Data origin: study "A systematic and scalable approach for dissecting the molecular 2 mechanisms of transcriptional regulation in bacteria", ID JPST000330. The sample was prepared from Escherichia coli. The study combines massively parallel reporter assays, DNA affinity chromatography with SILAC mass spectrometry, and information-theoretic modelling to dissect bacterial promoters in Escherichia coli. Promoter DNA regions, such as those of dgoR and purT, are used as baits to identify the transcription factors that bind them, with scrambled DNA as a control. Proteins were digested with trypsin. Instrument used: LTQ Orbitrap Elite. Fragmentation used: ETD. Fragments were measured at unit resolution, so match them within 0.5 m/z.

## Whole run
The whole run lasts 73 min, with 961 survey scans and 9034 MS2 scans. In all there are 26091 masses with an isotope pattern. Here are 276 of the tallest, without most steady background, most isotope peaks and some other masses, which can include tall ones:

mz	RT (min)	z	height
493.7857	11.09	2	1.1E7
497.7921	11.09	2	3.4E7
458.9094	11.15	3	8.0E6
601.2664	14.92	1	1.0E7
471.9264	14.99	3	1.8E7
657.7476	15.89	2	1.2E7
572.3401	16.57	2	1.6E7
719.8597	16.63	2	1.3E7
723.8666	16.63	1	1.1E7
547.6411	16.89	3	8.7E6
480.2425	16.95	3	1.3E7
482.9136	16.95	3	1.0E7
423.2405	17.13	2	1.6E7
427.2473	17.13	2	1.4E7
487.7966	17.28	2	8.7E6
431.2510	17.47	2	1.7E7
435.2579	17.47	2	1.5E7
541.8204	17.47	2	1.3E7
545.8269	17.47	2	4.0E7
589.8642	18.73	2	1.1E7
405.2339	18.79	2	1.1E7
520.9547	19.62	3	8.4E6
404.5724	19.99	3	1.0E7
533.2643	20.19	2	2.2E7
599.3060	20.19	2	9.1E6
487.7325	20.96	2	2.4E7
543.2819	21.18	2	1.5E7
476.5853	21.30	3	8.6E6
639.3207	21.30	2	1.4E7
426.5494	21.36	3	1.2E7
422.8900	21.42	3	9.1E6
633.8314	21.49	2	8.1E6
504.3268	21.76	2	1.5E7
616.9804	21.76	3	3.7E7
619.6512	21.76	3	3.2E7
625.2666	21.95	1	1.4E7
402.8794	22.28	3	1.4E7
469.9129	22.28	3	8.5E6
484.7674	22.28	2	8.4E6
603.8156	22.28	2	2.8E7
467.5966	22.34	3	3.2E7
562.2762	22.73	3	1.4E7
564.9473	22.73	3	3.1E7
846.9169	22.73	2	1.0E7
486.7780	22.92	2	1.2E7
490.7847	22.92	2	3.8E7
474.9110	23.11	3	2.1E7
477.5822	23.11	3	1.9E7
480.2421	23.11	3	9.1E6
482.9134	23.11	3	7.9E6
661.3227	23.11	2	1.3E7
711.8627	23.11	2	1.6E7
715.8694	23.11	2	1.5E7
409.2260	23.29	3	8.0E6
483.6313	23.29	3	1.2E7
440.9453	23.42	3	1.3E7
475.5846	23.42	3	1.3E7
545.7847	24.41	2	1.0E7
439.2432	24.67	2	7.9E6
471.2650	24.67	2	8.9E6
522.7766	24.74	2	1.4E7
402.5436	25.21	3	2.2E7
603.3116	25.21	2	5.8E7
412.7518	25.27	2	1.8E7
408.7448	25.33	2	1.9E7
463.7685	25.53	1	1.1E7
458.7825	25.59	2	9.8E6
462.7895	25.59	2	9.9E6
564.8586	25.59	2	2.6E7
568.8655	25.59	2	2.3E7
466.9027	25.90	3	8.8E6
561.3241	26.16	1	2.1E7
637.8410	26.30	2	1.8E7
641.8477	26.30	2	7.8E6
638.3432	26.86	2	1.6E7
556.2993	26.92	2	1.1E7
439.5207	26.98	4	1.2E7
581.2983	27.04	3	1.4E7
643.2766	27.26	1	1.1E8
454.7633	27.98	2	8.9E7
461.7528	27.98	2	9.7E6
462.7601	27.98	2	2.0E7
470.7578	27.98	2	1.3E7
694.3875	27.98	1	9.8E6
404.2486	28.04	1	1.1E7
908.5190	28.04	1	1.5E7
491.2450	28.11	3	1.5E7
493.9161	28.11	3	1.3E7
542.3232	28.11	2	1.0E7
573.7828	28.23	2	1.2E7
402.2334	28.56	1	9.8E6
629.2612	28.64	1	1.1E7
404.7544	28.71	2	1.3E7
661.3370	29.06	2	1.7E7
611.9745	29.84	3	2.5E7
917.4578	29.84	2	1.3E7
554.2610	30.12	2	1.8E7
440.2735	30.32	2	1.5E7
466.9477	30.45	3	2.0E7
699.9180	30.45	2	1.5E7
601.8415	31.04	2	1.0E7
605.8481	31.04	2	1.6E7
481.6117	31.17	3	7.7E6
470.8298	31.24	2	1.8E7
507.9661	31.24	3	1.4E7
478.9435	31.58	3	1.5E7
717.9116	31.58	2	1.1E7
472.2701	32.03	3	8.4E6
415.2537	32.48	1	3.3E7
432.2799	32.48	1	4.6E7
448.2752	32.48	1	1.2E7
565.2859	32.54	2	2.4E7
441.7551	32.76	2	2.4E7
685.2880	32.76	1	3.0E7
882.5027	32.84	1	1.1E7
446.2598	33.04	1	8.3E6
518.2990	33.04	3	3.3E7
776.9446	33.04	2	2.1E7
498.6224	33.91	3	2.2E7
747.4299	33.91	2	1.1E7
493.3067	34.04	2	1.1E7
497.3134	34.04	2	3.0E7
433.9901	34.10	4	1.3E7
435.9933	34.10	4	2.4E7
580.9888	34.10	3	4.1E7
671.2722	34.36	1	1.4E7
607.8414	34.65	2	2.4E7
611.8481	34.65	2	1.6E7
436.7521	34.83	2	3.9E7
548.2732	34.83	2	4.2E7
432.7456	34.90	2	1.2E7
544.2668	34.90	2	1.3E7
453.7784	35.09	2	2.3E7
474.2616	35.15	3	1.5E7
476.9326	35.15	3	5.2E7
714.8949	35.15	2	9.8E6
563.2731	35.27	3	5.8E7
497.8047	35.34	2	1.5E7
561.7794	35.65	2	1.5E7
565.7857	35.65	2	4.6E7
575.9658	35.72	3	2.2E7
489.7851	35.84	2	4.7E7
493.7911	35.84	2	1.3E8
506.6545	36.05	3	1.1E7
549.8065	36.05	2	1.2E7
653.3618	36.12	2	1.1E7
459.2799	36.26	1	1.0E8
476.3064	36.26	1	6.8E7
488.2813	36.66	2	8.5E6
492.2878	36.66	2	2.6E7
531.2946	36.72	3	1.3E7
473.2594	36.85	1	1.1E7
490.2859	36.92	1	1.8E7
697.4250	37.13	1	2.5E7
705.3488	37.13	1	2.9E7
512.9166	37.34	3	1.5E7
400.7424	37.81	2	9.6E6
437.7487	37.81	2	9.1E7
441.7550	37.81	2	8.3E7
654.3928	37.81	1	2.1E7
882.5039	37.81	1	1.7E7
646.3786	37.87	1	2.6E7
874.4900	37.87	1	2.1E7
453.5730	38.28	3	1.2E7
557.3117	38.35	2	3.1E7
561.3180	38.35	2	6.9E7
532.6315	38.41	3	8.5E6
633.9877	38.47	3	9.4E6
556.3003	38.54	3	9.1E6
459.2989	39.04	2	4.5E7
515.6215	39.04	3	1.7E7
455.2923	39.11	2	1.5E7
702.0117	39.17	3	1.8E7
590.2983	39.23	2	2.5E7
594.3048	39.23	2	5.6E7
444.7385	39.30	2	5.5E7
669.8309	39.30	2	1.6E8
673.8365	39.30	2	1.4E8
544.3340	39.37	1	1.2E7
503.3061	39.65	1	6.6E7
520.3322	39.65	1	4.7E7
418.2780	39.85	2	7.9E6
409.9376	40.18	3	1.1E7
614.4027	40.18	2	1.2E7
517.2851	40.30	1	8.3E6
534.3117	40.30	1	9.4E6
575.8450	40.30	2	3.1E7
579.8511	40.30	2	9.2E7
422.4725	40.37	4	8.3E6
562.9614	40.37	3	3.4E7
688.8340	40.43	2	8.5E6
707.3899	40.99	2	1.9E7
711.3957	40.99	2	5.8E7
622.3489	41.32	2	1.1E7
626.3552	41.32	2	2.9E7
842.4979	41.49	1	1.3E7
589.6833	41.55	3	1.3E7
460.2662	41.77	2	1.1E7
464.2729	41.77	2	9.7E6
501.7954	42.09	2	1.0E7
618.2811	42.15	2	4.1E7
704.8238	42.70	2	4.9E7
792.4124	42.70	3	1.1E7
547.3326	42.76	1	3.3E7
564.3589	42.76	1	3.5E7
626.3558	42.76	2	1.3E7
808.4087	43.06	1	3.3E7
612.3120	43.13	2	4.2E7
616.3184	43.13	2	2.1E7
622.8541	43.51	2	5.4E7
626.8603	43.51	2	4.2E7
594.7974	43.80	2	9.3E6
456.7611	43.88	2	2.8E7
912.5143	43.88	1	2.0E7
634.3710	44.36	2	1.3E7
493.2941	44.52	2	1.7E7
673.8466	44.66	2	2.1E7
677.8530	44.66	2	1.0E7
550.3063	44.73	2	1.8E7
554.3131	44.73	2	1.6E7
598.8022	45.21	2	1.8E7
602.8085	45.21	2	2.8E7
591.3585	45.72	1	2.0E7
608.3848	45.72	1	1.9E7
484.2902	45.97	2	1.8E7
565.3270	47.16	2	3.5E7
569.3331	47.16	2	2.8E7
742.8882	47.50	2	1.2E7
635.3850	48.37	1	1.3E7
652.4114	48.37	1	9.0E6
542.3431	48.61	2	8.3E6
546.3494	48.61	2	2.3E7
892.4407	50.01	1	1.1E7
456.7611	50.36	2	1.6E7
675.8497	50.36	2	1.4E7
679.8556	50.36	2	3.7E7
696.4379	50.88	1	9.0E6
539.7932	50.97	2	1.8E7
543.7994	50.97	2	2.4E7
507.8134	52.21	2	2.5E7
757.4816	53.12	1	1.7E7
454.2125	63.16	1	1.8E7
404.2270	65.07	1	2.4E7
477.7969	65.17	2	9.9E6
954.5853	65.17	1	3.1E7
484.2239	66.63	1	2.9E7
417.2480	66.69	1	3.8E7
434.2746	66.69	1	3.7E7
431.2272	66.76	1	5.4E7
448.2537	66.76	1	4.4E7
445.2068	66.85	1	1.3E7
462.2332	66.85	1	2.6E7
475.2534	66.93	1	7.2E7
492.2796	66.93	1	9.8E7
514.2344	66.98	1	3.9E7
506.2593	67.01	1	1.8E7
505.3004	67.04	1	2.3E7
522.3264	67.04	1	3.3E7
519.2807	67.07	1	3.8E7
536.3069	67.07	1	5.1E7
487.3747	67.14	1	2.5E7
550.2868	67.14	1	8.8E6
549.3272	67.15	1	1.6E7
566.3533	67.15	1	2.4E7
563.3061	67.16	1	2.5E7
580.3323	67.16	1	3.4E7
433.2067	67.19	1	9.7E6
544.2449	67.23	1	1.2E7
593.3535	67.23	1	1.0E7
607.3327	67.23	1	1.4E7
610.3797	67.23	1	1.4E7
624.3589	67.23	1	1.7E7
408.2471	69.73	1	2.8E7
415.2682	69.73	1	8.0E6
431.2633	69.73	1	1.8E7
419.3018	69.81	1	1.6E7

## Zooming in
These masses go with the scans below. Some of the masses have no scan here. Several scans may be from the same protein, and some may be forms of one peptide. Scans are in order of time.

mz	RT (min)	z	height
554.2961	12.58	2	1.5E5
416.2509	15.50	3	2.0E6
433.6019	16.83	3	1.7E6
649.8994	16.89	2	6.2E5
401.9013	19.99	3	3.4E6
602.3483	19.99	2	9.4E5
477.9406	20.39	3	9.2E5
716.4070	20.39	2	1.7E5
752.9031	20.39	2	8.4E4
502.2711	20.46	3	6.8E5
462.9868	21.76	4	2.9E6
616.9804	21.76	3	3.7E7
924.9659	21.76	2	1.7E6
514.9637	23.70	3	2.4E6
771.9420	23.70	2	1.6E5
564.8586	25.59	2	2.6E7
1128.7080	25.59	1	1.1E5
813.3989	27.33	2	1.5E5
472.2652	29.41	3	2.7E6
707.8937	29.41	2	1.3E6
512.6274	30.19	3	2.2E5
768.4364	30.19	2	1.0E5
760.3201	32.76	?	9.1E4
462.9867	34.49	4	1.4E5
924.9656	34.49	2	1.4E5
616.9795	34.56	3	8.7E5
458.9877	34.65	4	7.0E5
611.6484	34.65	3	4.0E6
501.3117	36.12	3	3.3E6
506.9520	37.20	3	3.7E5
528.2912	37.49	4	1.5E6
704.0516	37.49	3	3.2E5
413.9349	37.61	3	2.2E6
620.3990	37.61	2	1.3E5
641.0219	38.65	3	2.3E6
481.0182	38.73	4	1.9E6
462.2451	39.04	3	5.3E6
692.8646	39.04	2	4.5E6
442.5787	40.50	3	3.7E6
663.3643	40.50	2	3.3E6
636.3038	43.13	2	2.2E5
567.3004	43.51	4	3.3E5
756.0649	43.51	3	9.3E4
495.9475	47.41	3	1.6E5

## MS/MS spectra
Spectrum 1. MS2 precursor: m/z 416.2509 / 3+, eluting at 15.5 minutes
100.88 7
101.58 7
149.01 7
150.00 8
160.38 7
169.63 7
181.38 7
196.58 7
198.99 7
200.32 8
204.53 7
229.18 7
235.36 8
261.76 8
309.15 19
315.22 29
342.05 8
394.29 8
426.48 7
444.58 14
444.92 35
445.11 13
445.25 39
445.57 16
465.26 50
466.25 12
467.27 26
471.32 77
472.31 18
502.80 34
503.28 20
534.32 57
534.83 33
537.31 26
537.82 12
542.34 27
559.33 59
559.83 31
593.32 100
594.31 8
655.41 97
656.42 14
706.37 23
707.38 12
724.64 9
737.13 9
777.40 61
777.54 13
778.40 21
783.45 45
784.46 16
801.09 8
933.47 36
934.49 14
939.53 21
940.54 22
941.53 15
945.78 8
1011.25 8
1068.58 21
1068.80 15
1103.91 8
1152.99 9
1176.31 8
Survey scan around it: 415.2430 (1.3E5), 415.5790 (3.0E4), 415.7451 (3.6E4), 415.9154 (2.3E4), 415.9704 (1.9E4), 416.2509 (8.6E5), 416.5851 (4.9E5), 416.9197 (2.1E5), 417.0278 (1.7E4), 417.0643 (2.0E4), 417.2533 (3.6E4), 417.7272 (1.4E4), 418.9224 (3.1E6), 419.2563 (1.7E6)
Fragment matches: c4 at 593.32 | z6 at 655.41 | z4 at 471.32 | c6 at 777.40 | c9^2+ at 559.33 | z9^2+ at 534.32 | c3 at 465.26 | z7 at 783.45 | c7 at 933.47 | c8^2+ at 502.80 | z3 at 315.22 | z5 at 542.34 | c7^2+ at 467.27 | c5 at 706.37 | z8 at 939.53 | c2 at 309.15
Candidates, best first:
- YQRQLARAIK, probability 0.99
Source protein: Small ribosomal subunit protein bS18 (rpsR, P0A7T9)

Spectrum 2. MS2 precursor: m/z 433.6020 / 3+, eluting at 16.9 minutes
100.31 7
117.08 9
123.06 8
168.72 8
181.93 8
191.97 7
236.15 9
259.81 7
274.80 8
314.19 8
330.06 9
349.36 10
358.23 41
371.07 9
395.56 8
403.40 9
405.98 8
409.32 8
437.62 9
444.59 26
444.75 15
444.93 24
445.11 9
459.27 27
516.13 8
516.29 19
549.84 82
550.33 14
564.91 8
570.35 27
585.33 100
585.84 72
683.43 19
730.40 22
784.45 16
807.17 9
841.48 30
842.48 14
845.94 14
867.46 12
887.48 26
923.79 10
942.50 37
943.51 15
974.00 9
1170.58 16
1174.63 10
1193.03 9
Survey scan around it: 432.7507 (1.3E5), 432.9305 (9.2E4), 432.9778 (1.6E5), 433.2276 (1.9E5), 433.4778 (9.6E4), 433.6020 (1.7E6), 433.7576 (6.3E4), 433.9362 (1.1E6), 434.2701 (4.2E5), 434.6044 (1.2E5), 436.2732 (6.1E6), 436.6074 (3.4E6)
Fragment matches: z11^2+ or c11^2+ at 585.33 | c10^2+ at 549.84 | z3 at 358.23 | c9 at 942.50 | c8 at 841.48 | c5 at 570.35 | z4 at 459.27 | z7 at 730.40 | z5 at 516.29 | c6 at 683.43 | c7 at 784.45
Candidates, best first:
- IVPSRITGTRAK, probability 0.99
Source protein: Small ribosomal subunit protein bS18 (rpsR, P0A7T9)

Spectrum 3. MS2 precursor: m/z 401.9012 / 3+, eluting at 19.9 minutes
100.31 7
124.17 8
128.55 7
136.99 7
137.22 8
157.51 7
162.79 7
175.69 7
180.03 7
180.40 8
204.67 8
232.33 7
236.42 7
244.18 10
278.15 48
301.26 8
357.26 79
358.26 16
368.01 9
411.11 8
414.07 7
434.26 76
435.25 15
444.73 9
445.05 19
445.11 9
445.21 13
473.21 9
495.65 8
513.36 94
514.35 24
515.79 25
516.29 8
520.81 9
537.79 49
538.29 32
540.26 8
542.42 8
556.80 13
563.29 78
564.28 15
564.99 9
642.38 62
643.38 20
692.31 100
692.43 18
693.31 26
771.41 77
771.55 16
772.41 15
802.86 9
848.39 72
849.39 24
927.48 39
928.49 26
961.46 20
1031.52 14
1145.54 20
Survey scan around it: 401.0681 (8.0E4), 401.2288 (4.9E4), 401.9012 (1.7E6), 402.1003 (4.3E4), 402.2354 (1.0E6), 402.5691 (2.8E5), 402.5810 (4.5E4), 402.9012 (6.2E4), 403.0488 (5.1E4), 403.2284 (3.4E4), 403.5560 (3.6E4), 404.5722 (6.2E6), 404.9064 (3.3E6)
Fragment matches: c5 at 692.31 | z4 at 513.36 | z3 at 357.26 | c4 at 563.29 | z6 at 771.41 | c3 at 434.26 | c6 at 848.39 | z5 at 642.38 | c8^2+ at 537.79 | c2 at 278.15 | z7 at 927.48 | c7 at 961.46 | z2 at 244.18 | z8^2+ at 520.81
Candidates, best first:
- M[+15.9949]IREERLLK, probability 0.99
Source protein: Large ribosomal subunit protein uL23 (rplW, P0ADZ2)

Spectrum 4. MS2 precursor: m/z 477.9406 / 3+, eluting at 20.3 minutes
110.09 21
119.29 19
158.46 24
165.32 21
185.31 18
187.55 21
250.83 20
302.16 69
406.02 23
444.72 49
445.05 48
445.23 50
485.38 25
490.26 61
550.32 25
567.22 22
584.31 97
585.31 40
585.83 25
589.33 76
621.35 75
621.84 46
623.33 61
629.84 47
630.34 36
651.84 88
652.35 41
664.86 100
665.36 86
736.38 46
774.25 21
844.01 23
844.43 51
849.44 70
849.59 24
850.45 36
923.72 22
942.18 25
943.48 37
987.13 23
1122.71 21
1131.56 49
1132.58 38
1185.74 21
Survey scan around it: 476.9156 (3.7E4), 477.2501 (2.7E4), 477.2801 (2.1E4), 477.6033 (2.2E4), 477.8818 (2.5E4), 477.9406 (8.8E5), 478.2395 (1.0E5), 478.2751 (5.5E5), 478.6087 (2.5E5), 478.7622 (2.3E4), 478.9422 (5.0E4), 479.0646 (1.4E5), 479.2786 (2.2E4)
Fragment matches: z13^2+ at 664.86 | z6 at 584.31 | c13^2+ at 651.84 | c6 at 589.33 | z12^2+ at 621.35 | c8 at 849.44 | z3 at 302.16 | c5 at 490.26 | c12^2+ at 623.33 | z8 at 844.43 | c11 at 1131.56 | c7 at 736.38 | z9 at 943.48 | z10^2+ at 550.32 | z11^2+ at 585.83
Candidates, best first:
- SSAARVFIKPGNGK, probability 0.99
Source protein: Small ribosomal subunit protein uS9 (rpsI, P0A7X5)

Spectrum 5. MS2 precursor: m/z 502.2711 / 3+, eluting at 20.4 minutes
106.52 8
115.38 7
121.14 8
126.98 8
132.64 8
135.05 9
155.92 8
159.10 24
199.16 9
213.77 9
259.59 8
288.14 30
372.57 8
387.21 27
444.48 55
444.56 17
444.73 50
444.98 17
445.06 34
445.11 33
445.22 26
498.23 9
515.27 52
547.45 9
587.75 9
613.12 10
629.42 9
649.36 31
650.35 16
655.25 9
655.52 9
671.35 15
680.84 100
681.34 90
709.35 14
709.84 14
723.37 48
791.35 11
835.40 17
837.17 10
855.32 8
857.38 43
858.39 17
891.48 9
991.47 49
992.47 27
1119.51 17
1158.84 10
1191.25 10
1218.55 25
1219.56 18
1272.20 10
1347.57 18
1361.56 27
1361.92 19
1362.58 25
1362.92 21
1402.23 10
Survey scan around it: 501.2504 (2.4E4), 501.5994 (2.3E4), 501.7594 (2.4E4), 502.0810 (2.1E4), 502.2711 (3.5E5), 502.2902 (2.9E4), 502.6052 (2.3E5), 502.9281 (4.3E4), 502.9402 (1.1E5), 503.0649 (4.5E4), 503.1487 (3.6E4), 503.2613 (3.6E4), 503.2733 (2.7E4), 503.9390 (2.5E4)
Fragment matches: z11^2+ at 680.84 | z4 at 515.27 | c9 at 991.47 | z7 at 857.38 | c6 at 649.36 | z2 at 288.14 | z3 at 387.21 | c11 at 1218.55 | z1 at 159.10 | c12 at 1347.57 | c8 at 835.40 | c10 at 1119.51 | z5 at 671.35 | z12^2+ at 709.84
Candidates, best first:
- AGFVTRDARQVER, probability 0.99
Source protein: Small ribosomal subunit protein uS9 (rpsI, P0A7X5)

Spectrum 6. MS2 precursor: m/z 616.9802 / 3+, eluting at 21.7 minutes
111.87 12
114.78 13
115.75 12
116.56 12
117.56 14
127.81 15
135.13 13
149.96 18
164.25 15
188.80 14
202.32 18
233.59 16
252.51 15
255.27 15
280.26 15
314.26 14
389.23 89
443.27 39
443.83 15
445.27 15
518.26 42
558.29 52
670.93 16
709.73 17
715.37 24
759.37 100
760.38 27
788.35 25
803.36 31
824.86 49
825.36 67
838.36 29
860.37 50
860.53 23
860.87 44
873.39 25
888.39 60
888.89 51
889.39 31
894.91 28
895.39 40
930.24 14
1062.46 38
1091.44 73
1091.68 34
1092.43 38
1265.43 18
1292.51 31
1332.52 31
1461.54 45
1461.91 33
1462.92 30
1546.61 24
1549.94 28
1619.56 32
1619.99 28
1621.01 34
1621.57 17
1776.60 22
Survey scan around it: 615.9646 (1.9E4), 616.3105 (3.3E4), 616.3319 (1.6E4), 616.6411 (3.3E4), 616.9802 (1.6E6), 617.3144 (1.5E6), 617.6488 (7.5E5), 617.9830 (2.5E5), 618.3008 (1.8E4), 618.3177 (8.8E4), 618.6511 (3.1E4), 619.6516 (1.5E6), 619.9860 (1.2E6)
Fragment matches: c7 at 759.37 | c4 at 389.23 | z9 at 1091.44 | c14^2+ at 825.36 | z15^2+ at 888.39 | z5 at 558.29 | c15^2+ at 860.37 | z12 at 1461.54 | c5 at 518.26 | z4 at 443.27 | c9 at 1062.46 | z14 at 1619.56 | c11 at 1292.51 | z11 at 1332.52 | z7 at 788.35 | z2 at 202.32
Candidates, best first:
- GRASELQRM[+15.9949]ETDLQAK, probability 0.99
Source protein: Chaperone protein Skp (skp, P0AEU9)

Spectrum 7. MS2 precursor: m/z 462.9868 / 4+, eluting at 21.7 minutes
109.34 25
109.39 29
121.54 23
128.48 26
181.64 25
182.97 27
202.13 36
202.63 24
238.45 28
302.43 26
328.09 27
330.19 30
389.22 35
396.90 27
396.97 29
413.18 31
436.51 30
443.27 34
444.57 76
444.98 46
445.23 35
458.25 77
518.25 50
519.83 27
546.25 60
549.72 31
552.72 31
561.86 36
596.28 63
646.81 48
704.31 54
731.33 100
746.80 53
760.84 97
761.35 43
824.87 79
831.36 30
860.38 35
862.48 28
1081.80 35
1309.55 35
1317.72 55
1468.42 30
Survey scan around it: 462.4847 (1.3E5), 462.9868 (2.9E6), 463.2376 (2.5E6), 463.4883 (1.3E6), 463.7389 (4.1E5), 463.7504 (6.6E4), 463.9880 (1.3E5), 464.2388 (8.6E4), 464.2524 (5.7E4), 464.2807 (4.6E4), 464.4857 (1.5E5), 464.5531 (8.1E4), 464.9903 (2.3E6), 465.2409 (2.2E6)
The same neutral mass as scan 6, at another charge and at about the same time. Recurring here: that scan's c4, c5, c14^2+, c15^2+, z2 and z4.
Fragment matches: z12^2+ at 731.33 | c13^2+ at 760.84 | c14^2+ at 824.87 | c8^2+ at 458.25 | c10^2+ at 596.28 | z9^2+ at 546.25 | c12^2+ at 704.31 | c5 at 518.25 | c11^2+ at 646.81 | z2 at 202.13 | z11^3+ at 445.23 | c4 at 389.22 | c15^2+ at 860.38 | z4 at 443.27 | z3 at 330.19 | c3 at 302.43
Candidates, best first:
- GRASELQRM[+15.9949]ETDLQAK, probability 0.99
Source protein: Chaperone protein Skp (skp, P0AEU9)

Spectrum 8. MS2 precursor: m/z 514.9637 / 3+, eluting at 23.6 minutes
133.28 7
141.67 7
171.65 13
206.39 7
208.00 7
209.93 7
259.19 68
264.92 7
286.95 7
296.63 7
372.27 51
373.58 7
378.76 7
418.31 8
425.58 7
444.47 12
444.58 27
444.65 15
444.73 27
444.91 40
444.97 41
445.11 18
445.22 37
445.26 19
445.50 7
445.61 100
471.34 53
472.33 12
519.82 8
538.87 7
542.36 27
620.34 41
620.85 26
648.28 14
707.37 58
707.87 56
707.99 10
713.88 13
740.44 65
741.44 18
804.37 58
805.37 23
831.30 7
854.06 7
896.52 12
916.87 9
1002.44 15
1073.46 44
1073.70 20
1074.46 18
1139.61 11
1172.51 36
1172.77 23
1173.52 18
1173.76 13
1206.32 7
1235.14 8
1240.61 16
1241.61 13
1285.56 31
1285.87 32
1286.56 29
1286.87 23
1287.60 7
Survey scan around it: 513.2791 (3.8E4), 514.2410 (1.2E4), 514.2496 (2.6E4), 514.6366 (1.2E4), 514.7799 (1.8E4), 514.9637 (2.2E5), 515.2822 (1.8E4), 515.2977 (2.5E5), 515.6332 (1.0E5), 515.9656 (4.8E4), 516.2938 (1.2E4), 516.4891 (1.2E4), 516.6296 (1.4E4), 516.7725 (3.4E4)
Fragment matches: z2 at 259.19 | z7 at 740.44 | c13^2+ at 707.37 | c7 at 804.37 | z4 at 471.34 | z3 at 372.27 | c10 at 1073.46 | z12^2+ at 620.34 | c11 at 1172.51 | c12 at 1285.87 | z5 at 542.36 | c9 at 1002.44 | c6 at 648.28 | z13^2+ at 713.88 | z8 at 896.52
Candidates, best first:
- TWTGQGRTPAVIKK, probability 0.99
Source protein: DNA-binding protein H-NS (hns, P0ACG0)

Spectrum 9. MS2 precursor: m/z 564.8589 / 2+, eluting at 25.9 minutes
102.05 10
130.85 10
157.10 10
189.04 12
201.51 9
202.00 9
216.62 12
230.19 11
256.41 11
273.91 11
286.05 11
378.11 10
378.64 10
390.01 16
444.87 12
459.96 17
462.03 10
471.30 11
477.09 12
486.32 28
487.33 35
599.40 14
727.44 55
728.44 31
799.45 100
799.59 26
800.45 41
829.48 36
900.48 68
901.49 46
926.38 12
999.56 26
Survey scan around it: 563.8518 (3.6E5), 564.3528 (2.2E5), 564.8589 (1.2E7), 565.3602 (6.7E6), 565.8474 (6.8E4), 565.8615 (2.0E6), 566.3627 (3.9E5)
Fragment matches: z7 at 799.45 | z8 or c8 at 900.48 | c7 at 829.48 | c4 at 487.33 | z9 or c9 at 999.56
Candidates, best first:
- LVTRIQTAVK, probability 0.99
Source protein: Chaperone protein Skp (skp, P0AEU9)

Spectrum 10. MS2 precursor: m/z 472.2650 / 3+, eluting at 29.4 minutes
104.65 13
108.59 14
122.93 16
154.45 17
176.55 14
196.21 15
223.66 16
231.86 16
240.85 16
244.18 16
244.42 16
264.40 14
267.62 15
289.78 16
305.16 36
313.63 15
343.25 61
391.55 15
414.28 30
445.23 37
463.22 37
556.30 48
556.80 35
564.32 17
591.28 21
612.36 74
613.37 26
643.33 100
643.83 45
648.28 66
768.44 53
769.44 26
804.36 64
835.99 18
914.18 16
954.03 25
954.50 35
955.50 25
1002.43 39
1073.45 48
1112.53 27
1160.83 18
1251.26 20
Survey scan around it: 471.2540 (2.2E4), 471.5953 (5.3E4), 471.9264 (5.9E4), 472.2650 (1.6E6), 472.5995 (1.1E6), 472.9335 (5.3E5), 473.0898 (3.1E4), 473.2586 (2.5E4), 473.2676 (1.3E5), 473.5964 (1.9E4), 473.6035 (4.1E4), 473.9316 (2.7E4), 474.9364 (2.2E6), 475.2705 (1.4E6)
Relative to scan 8, this peptide measures about 128.10 Da lighter. The peaks in common include scan 8's c6, c7, c9 and c10. Shifted by that mass, divided by the ion's charge: scan 8's c13^2+ to 643.33 (c12^2+ here), z3 to 244.18 (z2 here), z4 to 343.25 (z3 here), z5 to 414.28 (z4 here), z7 to 612.36 (z6 here).
Fragment matches: c12^2+ at 643.33 | z6 at 612.36 | c6 at 648.28 | c7 at 804.36 | z3 at 343.25 | z7 at 768.44 | z11^2+ at 556.30 | c10 at 1073.45 | c9 at 1002.43 | c4 at 463.22 | c2 at 305.16 | z4 at 414.28 | c5 at 591.28 | z2 at 244.18
Candidates, best first:
- TWTGQGRTPAVIK, probability 0.99
Source protein: DNA-binding protein H-NS (hns, P0ACG0)

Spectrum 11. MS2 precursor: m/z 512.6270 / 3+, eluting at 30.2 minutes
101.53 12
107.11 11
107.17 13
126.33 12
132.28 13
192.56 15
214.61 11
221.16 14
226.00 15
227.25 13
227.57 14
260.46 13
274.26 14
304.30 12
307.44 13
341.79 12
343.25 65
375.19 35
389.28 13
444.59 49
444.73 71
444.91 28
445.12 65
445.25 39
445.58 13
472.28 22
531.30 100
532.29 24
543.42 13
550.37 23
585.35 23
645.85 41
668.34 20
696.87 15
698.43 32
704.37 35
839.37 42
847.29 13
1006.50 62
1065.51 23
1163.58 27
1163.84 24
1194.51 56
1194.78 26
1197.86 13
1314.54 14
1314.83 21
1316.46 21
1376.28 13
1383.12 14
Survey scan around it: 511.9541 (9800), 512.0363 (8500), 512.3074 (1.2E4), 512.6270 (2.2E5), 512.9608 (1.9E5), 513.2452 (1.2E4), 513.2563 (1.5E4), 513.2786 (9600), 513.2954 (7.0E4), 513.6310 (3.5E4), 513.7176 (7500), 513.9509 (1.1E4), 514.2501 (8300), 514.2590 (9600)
Fragment matches: c4 at 531.30 | z3 at 343.25 | z9 at 1006.50 | c10 at 1194.51 | c7 at 839.37 | z11^2+ at 645.85 | c3 at 375.19 | c12^2+ or y12^2+ at 704.37 | z6 at 698.43 | c9 at 1065.51 | z5 at 585.35 | z4 at 472.28 | c5 at 668.34 | z12^2+ at 696.87
Candidates, best first:
- QTQRHNGIIELVK, probability 0.99
Source protein: Glycerol-3-phosphate regulon repressor (glpR, P0ACL0)

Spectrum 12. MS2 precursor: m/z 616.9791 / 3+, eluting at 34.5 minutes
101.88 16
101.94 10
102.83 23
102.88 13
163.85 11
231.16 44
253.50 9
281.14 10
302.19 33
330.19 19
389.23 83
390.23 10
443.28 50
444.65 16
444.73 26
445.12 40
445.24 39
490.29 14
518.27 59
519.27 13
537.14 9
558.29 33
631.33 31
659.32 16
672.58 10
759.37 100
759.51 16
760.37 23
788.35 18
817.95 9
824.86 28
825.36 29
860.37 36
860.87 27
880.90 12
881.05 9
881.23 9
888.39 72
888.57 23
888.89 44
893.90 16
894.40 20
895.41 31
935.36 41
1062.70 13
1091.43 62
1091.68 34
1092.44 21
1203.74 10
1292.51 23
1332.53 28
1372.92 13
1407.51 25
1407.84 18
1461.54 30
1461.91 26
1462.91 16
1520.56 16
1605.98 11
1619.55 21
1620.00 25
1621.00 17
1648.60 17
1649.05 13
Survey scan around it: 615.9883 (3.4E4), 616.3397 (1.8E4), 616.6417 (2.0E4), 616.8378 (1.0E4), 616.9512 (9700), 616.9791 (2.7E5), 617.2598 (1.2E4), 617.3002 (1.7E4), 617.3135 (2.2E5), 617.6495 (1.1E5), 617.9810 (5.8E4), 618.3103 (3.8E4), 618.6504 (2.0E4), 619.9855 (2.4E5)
The same neutral mass as scan 7, at another charge, but 13 min later. Shared peaks include scan 7's c3, c4, c5, c14^2+, c15^2+, z3, z4 and z11^3+.
Fragment matches: c7 at 759.37 | c4 at 389.23 | z15^2+ at 888.39 | z9 at 1091.43 | c5 at 518.27 | z4 at 443.28 | c2 at 231.16 | z8 at 935.36 | z11^3+ at 445.12 | c15^2+ at 860.37 | z5 at 558.29 | c3 at 302.19 | c6 at 631.33 | c14^2+ at 825.36 | z11 at 1332.53 | c12 at 1407.51 | c11 at 1292.51 | z3 at 330.19 | z7 at 788.35 | z6 at 659.32
Candidates, best first:
- GRASELQRM[+15.9949]ETDLQAK, probability 0.99
Source protein: Chaperone protein Skp (skp, P0AEU9)

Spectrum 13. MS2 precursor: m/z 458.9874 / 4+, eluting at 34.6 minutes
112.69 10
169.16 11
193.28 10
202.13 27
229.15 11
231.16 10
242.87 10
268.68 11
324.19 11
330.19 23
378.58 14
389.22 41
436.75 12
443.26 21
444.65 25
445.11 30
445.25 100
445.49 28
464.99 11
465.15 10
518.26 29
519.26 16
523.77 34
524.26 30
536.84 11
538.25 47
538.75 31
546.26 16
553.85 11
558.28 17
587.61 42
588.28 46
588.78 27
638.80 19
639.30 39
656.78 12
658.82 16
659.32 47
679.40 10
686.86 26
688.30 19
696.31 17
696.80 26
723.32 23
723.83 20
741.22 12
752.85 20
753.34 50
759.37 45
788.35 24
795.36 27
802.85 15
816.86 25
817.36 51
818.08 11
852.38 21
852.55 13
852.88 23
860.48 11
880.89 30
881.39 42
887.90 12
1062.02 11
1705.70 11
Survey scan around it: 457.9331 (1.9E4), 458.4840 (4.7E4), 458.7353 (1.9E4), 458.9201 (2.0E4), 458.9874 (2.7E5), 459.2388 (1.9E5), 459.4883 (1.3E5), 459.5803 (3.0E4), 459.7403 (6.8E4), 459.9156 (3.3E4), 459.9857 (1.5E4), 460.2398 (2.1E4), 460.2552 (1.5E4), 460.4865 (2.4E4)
Relative to scan 12, this peptide measures about 15.99 Da lighter. Shared peaks include scan 12's c4, c5, c7, z3, z4, z5, z6 and z7. Shifted by that mass, divided by the ion's charge: that scan's c14^2+ to 817.36, z15^2+ to 880.89.
Fragment matches: c14^2+ at 817.36 | c13^2+ at 753.34 | z9^2+ at 538.25 | z6 at 659.32 | c10^2+ at 588.28 | c7 at 759.37 | c4 at 389.22 | c11^2+ at 639.30 | c9^2+ at 523.77 | z15^2+ at 880.89 | c5 at 518.26 | z2 at 202.13 | c12^2+ at 696.80 | z7 at 788.35 | c15^2+ at 852.88 | z3 at 330.19 | z12^2+ at 723.32 | z4 at 443.26 | z5 at 558.28 | z11^2+ at 658.82 | z14^2+ at 802.85 | c2 at 231.16
Candidates, best first:
- GRASELQRMETDLQAK, probability 0.99
Source protein: Chaperone protein Skp (skp, P0AEU9)

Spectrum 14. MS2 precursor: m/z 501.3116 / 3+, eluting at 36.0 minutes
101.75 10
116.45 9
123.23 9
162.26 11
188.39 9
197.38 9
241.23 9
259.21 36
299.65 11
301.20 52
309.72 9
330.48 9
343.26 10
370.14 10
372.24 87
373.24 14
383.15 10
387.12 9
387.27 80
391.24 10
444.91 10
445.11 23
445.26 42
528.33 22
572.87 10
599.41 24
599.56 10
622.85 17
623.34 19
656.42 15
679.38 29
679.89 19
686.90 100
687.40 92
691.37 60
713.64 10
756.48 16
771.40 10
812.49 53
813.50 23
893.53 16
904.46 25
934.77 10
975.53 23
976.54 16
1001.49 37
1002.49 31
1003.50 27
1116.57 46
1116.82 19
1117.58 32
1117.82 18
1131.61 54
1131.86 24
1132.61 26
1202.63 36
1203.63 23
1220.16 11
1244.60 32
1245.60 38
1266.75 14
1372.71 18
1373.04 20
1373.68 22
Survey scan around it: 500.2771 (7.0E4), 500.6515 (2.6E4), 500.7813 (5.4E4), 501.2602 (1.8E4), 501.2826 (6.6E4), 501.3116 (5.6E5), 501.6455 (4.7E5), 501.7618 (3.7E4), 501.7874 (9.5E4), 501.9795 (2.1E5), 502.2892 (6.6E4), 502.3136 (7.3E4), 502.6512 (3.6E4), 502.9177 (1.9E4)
Fragment matches: c13^2+ at 686.90 | z4 at 372.24 | c3 at 387.27 | z6 at 691.37 | c10 at 1131.61 | c8 at 812.49 | z3 at 301.20 | z11 at 1116.57 | c2 at 259.21 | c11 at 1202.63 | z12 at 1244.60 | z13^2+ at 679.38 | z10 at 1003.50 | z9 at 904.46 | c5 at 599.41 | c9 at 975.53 | z5 at 528.33 | z12^2+ at 623.34 | c13 at 1372.71 | c6 at 656.42
Candidates, best first:
- KLQLVGVGYRAAVK, probability 0.99
Source protein: Large ribosomal subunit protein uL6 (rplF, P0AG57)

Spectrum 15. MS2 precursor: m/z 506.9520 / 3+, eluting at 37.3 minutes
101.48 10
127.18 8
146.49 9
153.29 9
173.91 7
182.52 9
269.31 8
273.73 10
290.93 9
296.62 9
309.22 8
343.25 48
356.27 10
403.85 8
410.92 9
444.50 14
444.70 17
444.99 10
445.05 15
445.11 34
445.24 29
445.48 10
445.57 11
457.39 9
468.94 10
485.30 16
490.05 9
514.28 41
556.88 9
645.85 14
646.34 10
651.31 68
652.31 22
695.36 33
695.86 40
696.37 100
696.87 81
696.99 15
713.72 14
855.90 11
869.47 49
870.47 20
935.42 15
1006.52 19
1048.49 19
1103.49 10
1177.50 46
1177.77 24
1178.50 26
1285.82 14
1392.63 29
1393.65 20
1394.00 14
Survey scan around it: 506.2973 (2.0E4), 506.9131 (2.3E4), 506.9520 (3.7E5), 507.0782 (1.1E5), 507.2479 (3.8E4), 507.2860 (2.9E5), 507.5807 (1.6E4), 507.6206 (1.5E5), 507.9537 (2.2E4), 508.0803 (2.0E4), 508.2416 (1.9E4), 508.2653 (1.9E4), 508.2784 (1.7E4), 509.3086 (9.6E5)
Against scan 11, the neutral mass is about 17.02 Da lighter. Shared peaks include scan 11's z3 and z9. Moved by the same mass: that scan's c4 to 514.28, c5 to 651.31, c9 to 1048.49, c10 to 1177.50.
Fragment matches: z12^2+ at 696.37 | c5 at 651.31 | z8 at 869.47 | z3 at 343.25 | c10 at 1177.50 | c4 at 514.28 | c12^2+ at 695.86 | z9 at 1006.52 | c9 at 1048.49 | c8 at 935.42 | z11^2+ or c11^2+ at 645.85
Candidates, best first:
- [-17.0265]-QTQRHNGIIELVK, probability 0.99
Source protein: Glycerol-3-phosphate regulon repressor (glpR, P0ACL0)

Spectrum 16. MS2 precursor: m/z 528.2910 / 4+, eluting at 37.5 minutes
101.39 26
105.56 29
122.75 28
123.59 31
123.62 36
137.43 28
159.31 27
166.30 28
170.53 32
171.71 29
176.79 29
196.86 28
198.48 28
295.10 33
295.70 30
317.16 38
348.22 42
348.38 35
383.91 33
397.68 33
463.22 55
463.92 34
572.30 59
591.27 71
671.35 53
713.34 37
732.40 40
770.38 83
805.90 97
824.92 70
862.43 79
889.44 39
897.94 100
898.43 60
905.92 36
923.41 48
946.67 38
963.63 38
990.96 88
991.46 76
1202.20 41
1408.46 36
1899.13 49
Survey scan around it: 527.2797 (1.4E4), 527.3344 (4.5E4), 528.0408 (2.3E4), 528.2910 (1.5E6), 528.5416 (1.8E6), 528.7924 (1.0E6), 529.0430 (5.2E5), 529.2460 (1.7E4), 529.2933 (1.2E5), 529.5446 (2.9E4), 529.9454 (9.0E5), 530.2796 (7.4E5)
Fragment matches: c17^2+ at 897.94 | c15^2+ at 805.90 | c19^2+ at 990.96 | c14^2+ at 770.38 | c16^2+ at 862.43 | c5 at 591.27 | z16^2+ at 824.92 | z6 at 572.30 | c4 at 463.22 | c12^2+ at 671.35 | z14^2+ at 732.40 | z3 at 317.16 | z3^2+ at 159.31
Candidates, best first:
- TWTGQGRTPKPIAQALAEGK, probability 0.99
Source protein: DNA-binding protein StpA (stpA, P0ACG2)

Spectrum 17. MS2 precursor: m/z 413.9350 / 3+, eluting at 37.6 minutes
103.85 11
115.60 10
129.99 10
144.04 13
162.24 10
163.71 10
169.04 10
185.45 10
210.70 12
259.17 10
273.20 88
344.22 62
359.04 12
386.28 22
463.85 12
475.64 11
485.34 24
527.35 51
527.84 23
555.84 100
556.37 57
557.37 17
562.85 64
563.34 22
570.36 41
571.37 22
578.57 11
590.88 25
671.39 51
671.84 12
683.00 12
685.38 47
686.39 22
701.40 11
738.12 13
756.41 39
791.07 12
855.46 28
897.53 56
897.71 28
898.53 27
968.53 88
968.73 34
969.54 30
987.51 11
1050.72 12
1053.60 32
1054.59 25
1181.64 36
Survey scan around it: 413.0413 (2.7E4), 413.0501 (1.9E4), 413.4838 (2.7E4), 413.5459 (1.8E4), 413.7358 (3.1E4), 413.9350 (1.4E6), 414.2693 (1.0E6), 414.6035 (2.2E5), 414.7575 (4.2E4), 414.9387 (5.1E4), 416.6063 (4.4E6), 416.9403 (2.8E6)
Fragment matches: c10^2+ at 555.84 | c2 at 273.20 | z9 at 968.53 | z10^2+ at 562.85 | z3 at 344.22 | c5 at 556.37 | c8 at 897.53 | c6 at 671.39 | c9^2+ at 527.35 | z6 at 685.38 | z5 at 570.36 | z7 at 756.41 | c9 at 1053.60 | z8 at 855.46 | c4 at 485.34 | c3 at 386.28
Candidates, best first:
- VRLVADLIRGK, probability 0.99
Source protein: Large ribosomal subunit protein uL22 (rplV, P61177)

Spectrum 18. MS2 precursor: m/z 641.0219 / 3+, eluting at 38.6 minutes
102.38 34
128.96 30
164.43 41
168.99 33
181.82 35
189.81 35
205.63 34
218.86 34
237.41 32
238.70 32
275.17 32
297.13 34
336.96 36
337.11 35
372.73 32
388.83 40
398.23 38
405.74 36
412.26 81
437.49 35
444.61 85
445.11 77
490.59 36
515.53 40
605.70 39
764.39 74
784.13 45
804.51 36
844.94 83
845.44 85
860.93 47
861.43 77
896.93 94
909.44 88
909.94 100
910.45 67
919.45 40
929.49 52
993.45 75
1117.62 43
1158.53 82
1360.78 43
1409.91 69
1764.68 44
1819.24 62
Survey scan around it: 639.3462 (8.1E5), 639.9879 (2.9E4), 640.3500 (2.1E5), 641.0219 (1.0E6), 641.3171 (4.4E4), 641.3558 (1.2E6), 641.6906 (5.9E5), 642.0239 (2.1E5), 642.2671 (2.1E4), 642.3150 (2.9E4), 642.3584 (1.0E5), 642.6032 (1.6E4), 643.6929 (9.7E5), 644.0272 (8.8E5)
Fragment matches: z16^2+ at 909.94 | c16^2+ at 896.93 | z15^2+ at 845.44 | c10 at 1158.53 | z4 at 412.26 | c15^2+ at 861.43 | z9 at 993.45 | z7 at 764.39 | c8 at 929.49
Candidates, best first:
- SELIERLATQQSHIPAK, probability 0.99
Source protein: Integration host factor subunit beta (ihfB, P0A6Y3)

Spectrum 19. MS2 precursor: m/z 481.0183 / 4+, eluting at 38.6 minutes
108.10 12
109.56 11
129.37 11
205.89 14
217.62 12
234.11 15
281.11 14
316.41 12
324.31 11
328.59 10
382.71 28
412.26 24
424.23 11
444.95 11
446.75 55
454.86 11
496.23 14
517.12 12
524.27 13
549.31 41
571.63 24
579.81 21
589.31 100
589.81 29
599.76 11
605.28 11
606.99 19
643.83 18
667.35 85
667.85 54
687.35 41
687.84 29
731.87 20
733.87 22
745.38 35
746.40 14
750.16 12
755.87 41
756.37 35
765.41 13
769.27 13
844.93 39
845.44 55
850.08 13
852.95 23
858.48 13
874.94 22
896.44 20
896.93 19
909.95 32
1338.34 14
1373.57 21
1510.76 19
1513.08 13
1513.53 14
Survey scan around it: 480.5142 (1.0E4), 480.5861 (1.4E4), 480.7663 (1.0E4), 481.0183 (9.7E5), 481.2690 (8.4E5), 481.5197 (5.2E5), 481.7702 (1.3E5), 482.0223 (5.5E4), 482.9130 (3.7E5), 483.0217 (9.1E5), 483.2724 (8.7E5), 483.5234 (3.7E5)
The same neutral mass as scan 18, in a different charge state and at about the same time. Recurring here: that scan's c16^2+, z4, z15^2+ and z16^2+.
Fragment matches: c5 at 589.31 | z12^2+ at 667.35 | z15^2+ at 845.44 | z8^2+ at 446.75 | c12^2+ at 687.35 | c13^2+ at 755.87 | z5 at 549.31 | c6 at 745.38 | z16^2+ at 909.95 | z11^2+ at 589.81 | z4 at 412.26 | c10^2+ at 579.81 | z13^2+ at 731.87 | c16^2+ at 896.44 | c13 at 1510.76 | c11^2+ at 643.83 | c2 at 234.11 | c7 at 858.48
Candidates, best first:
- SELIERLATQQSHIPAK, probability 0.99
Source protein: Integration host factor subunit beta (ihfB, P0A6Y3)

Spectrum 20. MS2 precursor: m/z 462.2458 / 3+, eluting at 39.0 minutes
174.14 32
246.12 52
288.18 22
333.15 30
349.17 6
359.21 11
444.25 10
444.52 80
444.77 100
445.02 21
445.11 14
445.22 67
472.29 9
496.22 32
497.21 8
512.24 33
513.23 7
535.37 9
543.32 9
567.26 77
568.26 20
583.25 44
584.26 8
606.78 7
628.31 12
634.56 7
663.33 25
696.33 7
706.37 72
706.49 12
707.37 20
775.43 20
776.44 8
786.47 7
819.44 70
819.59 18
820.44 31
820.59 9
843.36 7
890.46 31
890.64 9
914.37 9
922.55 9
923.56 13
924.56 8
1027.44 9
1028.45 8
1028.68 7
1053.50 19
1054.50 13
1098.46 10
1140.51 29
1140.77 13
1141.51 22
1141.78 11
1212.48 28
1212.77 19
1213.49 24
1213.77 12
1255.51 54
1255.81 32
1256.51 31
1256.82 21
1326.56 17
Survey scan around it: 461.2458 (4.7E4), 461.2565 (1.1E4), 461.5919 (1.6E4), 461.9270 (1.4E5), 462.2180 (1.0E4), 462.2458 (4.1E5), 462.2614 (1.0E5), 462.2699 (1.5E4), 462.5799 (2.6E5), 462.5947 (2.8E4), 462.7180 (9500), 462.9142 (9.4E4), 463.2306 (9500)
Fragment matches: z5 at 567.26 | c6 at 706.37 | c7 at 819.44 | c11 at 1255.51 | z2 at 246.12 | c1 at 174.14 | z4 at 496.22 | c8 at 890.46 | z3 at 333.15 | c10 at 1140.51 | z11 at 1212.48 | c2 at 288.18 | c9 at 1053.50 | c11^2+ at 628.31 | c3 at 359.21 | z10 at 1098.46 | z9 at 1027.44 | z8 at 914.37 | c4 at 472.29 | c5 at 543.32 | z11^2+ at 606.78 | z7 at 843.36
Candidates, best first:
- RNALAYLAYSDK, probability 0.99
Source protein: Protein CreA (creA, P0AE93)

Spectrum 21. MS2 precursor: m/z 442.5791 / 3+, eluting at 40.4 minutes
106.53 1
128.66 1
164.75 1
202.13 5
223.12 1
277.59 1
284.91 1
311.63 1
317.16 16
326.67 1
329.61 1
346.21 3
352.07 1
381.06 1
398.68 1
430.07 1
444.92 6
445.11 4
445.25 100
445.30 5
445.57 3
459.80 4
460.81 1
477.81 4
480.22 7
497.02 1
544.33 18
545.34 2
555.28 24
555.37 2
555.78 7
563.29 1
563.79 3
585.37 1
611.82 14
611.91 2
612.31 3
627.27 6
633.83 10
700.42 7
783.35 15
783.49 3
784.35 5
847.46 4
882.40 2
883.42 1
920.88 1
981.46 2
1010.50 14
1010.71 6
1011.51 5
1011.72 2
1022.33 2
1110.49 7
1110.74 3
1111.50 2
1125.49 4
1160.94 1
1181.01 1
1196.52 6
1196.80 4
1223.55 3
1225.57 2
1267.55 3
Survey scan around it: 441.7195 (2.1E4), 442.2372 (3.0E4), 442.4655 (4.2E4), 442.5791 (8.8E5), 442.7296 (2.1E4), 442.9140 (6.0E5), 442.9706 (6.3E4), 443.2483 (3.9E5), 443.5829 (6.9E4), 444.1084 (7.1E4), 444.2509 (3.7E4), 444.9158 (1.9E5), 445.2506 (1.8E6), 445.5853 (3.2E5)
Fragment matches: c4 at 445.25 | z9^2+ at 555.28 | c5 at 544.33 | z3 at 317.16 | z6 at 783.35 | c8 at 1010.50 | z10^2+ at 611.82 | z4 at 480.22 | c6 at 700.42 | c10 at 1196.52 | z5 at 627.27 | z2 at 202.13 | c7 at 847.46 | c3 at 346.21
Candidates, best first:
- SLQVVRFYDAK, probability 0.99
Source protein: Protein CreA (creA, P0AE93)

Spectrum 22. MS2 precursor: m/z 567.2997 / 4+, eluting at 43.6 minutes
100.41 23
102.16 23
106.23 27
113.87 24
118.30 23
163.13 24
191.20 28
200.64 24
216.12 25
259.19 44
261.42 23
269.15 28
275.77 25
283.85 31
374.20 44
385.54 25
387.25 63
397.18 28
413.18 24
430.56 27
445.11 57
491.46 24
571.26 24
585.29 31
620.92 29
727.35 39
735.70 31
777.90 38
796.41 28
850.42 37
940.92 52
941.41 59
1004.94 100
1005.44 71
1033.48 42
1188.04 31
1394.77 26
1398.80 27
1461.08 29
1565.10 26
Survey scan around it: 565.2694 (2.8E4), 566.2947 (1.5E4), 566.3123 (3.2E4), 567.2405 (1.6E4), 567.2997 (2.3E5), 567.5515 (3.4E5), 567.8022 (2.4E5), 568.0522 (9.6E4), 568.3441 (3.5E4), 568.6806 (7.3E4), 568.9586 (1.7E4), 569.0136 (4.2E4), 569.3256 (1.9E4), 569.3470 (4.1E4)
Fragment matches: c21^2+ at 1004.94 | z4 at 387.25 | c19^2+ at 941.41 | c4 at 374.20 | z2 at 259.19 | y7 or z22^3+ at 727.35 | z16^2+ at 777.90 | c6 at 585.29 | z12^2+ at 571.26
Candidates, best first:
- ADGINPEELLGNSSAAAPRAGKK, probability 0.90
Source protein: DNA-binding protein StpA (stpA, P0ACG2)

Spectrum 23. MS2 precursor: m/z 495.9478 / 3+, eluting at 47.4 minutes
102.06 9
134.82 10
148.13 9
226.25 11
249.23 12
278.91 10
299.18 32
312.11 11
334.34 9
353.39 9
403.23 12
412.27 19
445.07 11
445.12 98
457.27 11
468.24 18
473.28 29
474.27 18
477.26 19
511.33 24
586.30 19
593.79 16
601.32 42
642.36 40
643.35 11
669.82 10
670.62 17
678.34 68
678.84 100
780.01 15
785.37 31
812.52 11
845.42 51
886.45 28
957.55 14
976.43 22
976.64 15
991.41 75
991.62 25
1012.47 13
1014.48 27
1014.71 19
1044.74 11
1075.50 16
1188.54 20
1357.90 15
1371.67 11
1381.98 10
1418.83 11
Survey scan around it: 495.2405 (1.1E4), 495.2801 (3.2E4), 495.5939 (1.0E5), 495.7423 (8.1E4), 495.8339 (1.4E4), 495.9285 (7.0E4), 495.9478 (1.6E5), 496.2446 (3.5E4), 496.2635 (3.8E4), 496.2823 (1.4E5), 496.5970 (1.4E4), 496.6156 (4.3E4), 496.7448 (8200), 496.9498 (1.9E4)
Fragment matches: z12^2+ or c12^2+ at 678.84 | c7 at 845.42 | c5 at 601.32 | z6 at 642.36 | z3 at 299.18 | c4 at 473.28 | z8 at 886.45 | z9 at 1014.48 | z5 at 511.33 | c8 at 976.43 | c10 at 1188.54 | z4 at 412.27 | z10^2+ at 586.30 | c9 at 1075.50
Candidates, best first:
- IEGRQMIMVLAPK, probability 0.99
Source protein: Translation initiation factor IF-3 (infC, P0A709)

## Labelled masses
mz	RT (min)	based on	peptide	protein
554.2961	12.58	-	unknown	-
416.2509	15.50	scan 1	YQRQLARAIK	rpsR
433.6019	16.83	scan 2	IVPSRITGTRAK	rpsR
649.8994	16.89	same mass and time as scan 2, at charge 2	IVPSRITGTRAK	rpsR
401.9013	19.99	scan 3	M[+15.9949]IREERLLK	rplW
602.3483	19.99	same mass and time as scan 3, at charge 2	M[+15.9949]IREERLLK	rplW
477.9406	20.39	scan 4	SSAARVFIKPGNGK	rpsI
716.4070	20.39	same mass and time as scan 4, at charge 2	SSAARVFIKPGNGK	rpsI
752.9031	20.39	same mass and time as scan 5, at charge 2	AGFVTRDARQVER	rpsI
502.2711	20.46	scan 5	AGFVTRDARQVER	rpsI
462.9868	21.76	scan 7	GRASELQRM[+15.9949]ETDLQAK	skp
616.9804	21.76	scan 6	GRASELQRM[+15.9949]ETDLQAK	skp
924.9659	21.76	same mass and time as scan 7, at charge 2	GRASELQRM[+15.9949]ETDLQAK	skp
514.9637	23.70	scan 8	TWTGQGRTPAVIKK	hns
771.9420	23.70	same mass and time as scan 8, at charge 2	TWTGQGRTPAVIKK	hns
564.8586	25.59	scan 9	LVTRIQTAVK	skp
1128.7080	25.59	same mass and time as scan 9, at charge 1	LVTRIQTAVK	skp
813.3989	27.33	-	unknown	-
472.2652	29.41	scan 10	TWTGQGRTPAVIK	hns
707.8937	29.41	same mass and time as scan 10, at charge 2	TWTGQGRTPAVIK	hns
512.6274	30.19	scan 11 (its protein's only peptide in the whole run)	QTQRHNGIIELVK	glpR (rests on one peptide)
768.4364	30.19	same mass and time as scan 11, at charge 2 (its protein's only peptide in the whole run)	QTQRHNGIIELVK	glpR (rests on one peptide)
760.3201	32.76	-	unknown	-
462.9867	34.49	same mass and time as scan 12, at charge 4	GRASELQRM[+15.9949]ETDLQAK	skp
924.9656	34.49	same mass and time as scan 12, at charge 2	GRASELQRM[+15.9949]ETDLQAK	skp
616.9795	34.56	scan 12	GRASELQRM[+15.9949]ETDLQAK	skp
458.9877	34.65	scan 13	GRASELQRMETDLQAK	skp
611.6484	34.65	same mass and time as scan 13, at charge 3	GRASELQRMETDLQAK	skp
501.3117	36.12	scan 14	KLQLVGVGYRAAVK	rplF
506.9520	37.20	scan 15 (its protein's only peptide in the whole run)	[-17.0265]-QTQRHNGIIELVK	glpR (rests on one peptide)
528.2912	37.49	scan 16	TWTGQGRTPKPIAQALAEGK	stpA
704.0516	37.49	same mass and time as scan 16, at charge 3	TWTGQGRTPKPIAQALAEGK	stpA
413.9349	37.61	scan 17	VRLVADLIRGK	rplV
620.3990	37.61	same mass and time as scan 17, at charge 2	VRLVADLIRGK	rplV
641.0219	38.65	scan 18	SELIERLATQQSHIPAK	ihfB
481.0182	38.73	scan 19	SELIERLATQQSHIPAK	ihfB
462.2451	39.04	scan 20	RNALAYLAYSDK	creA
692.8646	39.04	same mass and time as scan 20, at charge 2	RNALAYLAYSDK	creA
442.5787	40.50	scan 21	SLQVVRFYDAK	creA
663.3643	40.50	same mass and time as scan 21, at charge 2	SLQVVRFYDAK	creA
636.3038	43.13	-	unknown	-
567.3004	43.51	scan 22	ADGINPEELLGNSSAAAPRAGKK	stpA
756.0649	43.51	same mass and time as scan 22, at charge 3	ADGINPEELLGNSSAAAPRAGKK	stpA
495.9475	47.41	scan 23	IEGRQMIMVLAPK	infC

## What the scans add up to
- Scans 1 and 2: 2 peptides of Small ribosomal subunit protein bS18 (rpsR, P0A7T9). These scans cover residues 39-60 of its 75 residues.
- Scans 4 and 5: 2 peptides of Small ribosomal subunit protein uS9 (rpsI, P0A7X5). These scans cover residues 14-27 and 101-113 of its 130 residues.
- Scans 6, 7, 9, 12 and 13: 2 peptides of Chaperone protein Skp (skp, P0AEU9). These scans cover residues 52-67 and 116-125 of its 161 residues.
- Scans 8 and 10: 2 peptides of DNA-binding protein H-NS (hns, P0ACG0). These scans cover residues 108-121 of its 137 residues.
- Scans 16 and 22: 2 peptides of DNA-binding protein StpA (stpA, P0ACG2). These scans cover residues 67-89 and 108-127 of its 134 residues.
- Scans 20 and 21: 2 peptides of Protein CreA (creA, P0AE93). These scans cover residues 115-137 of its 157 residues.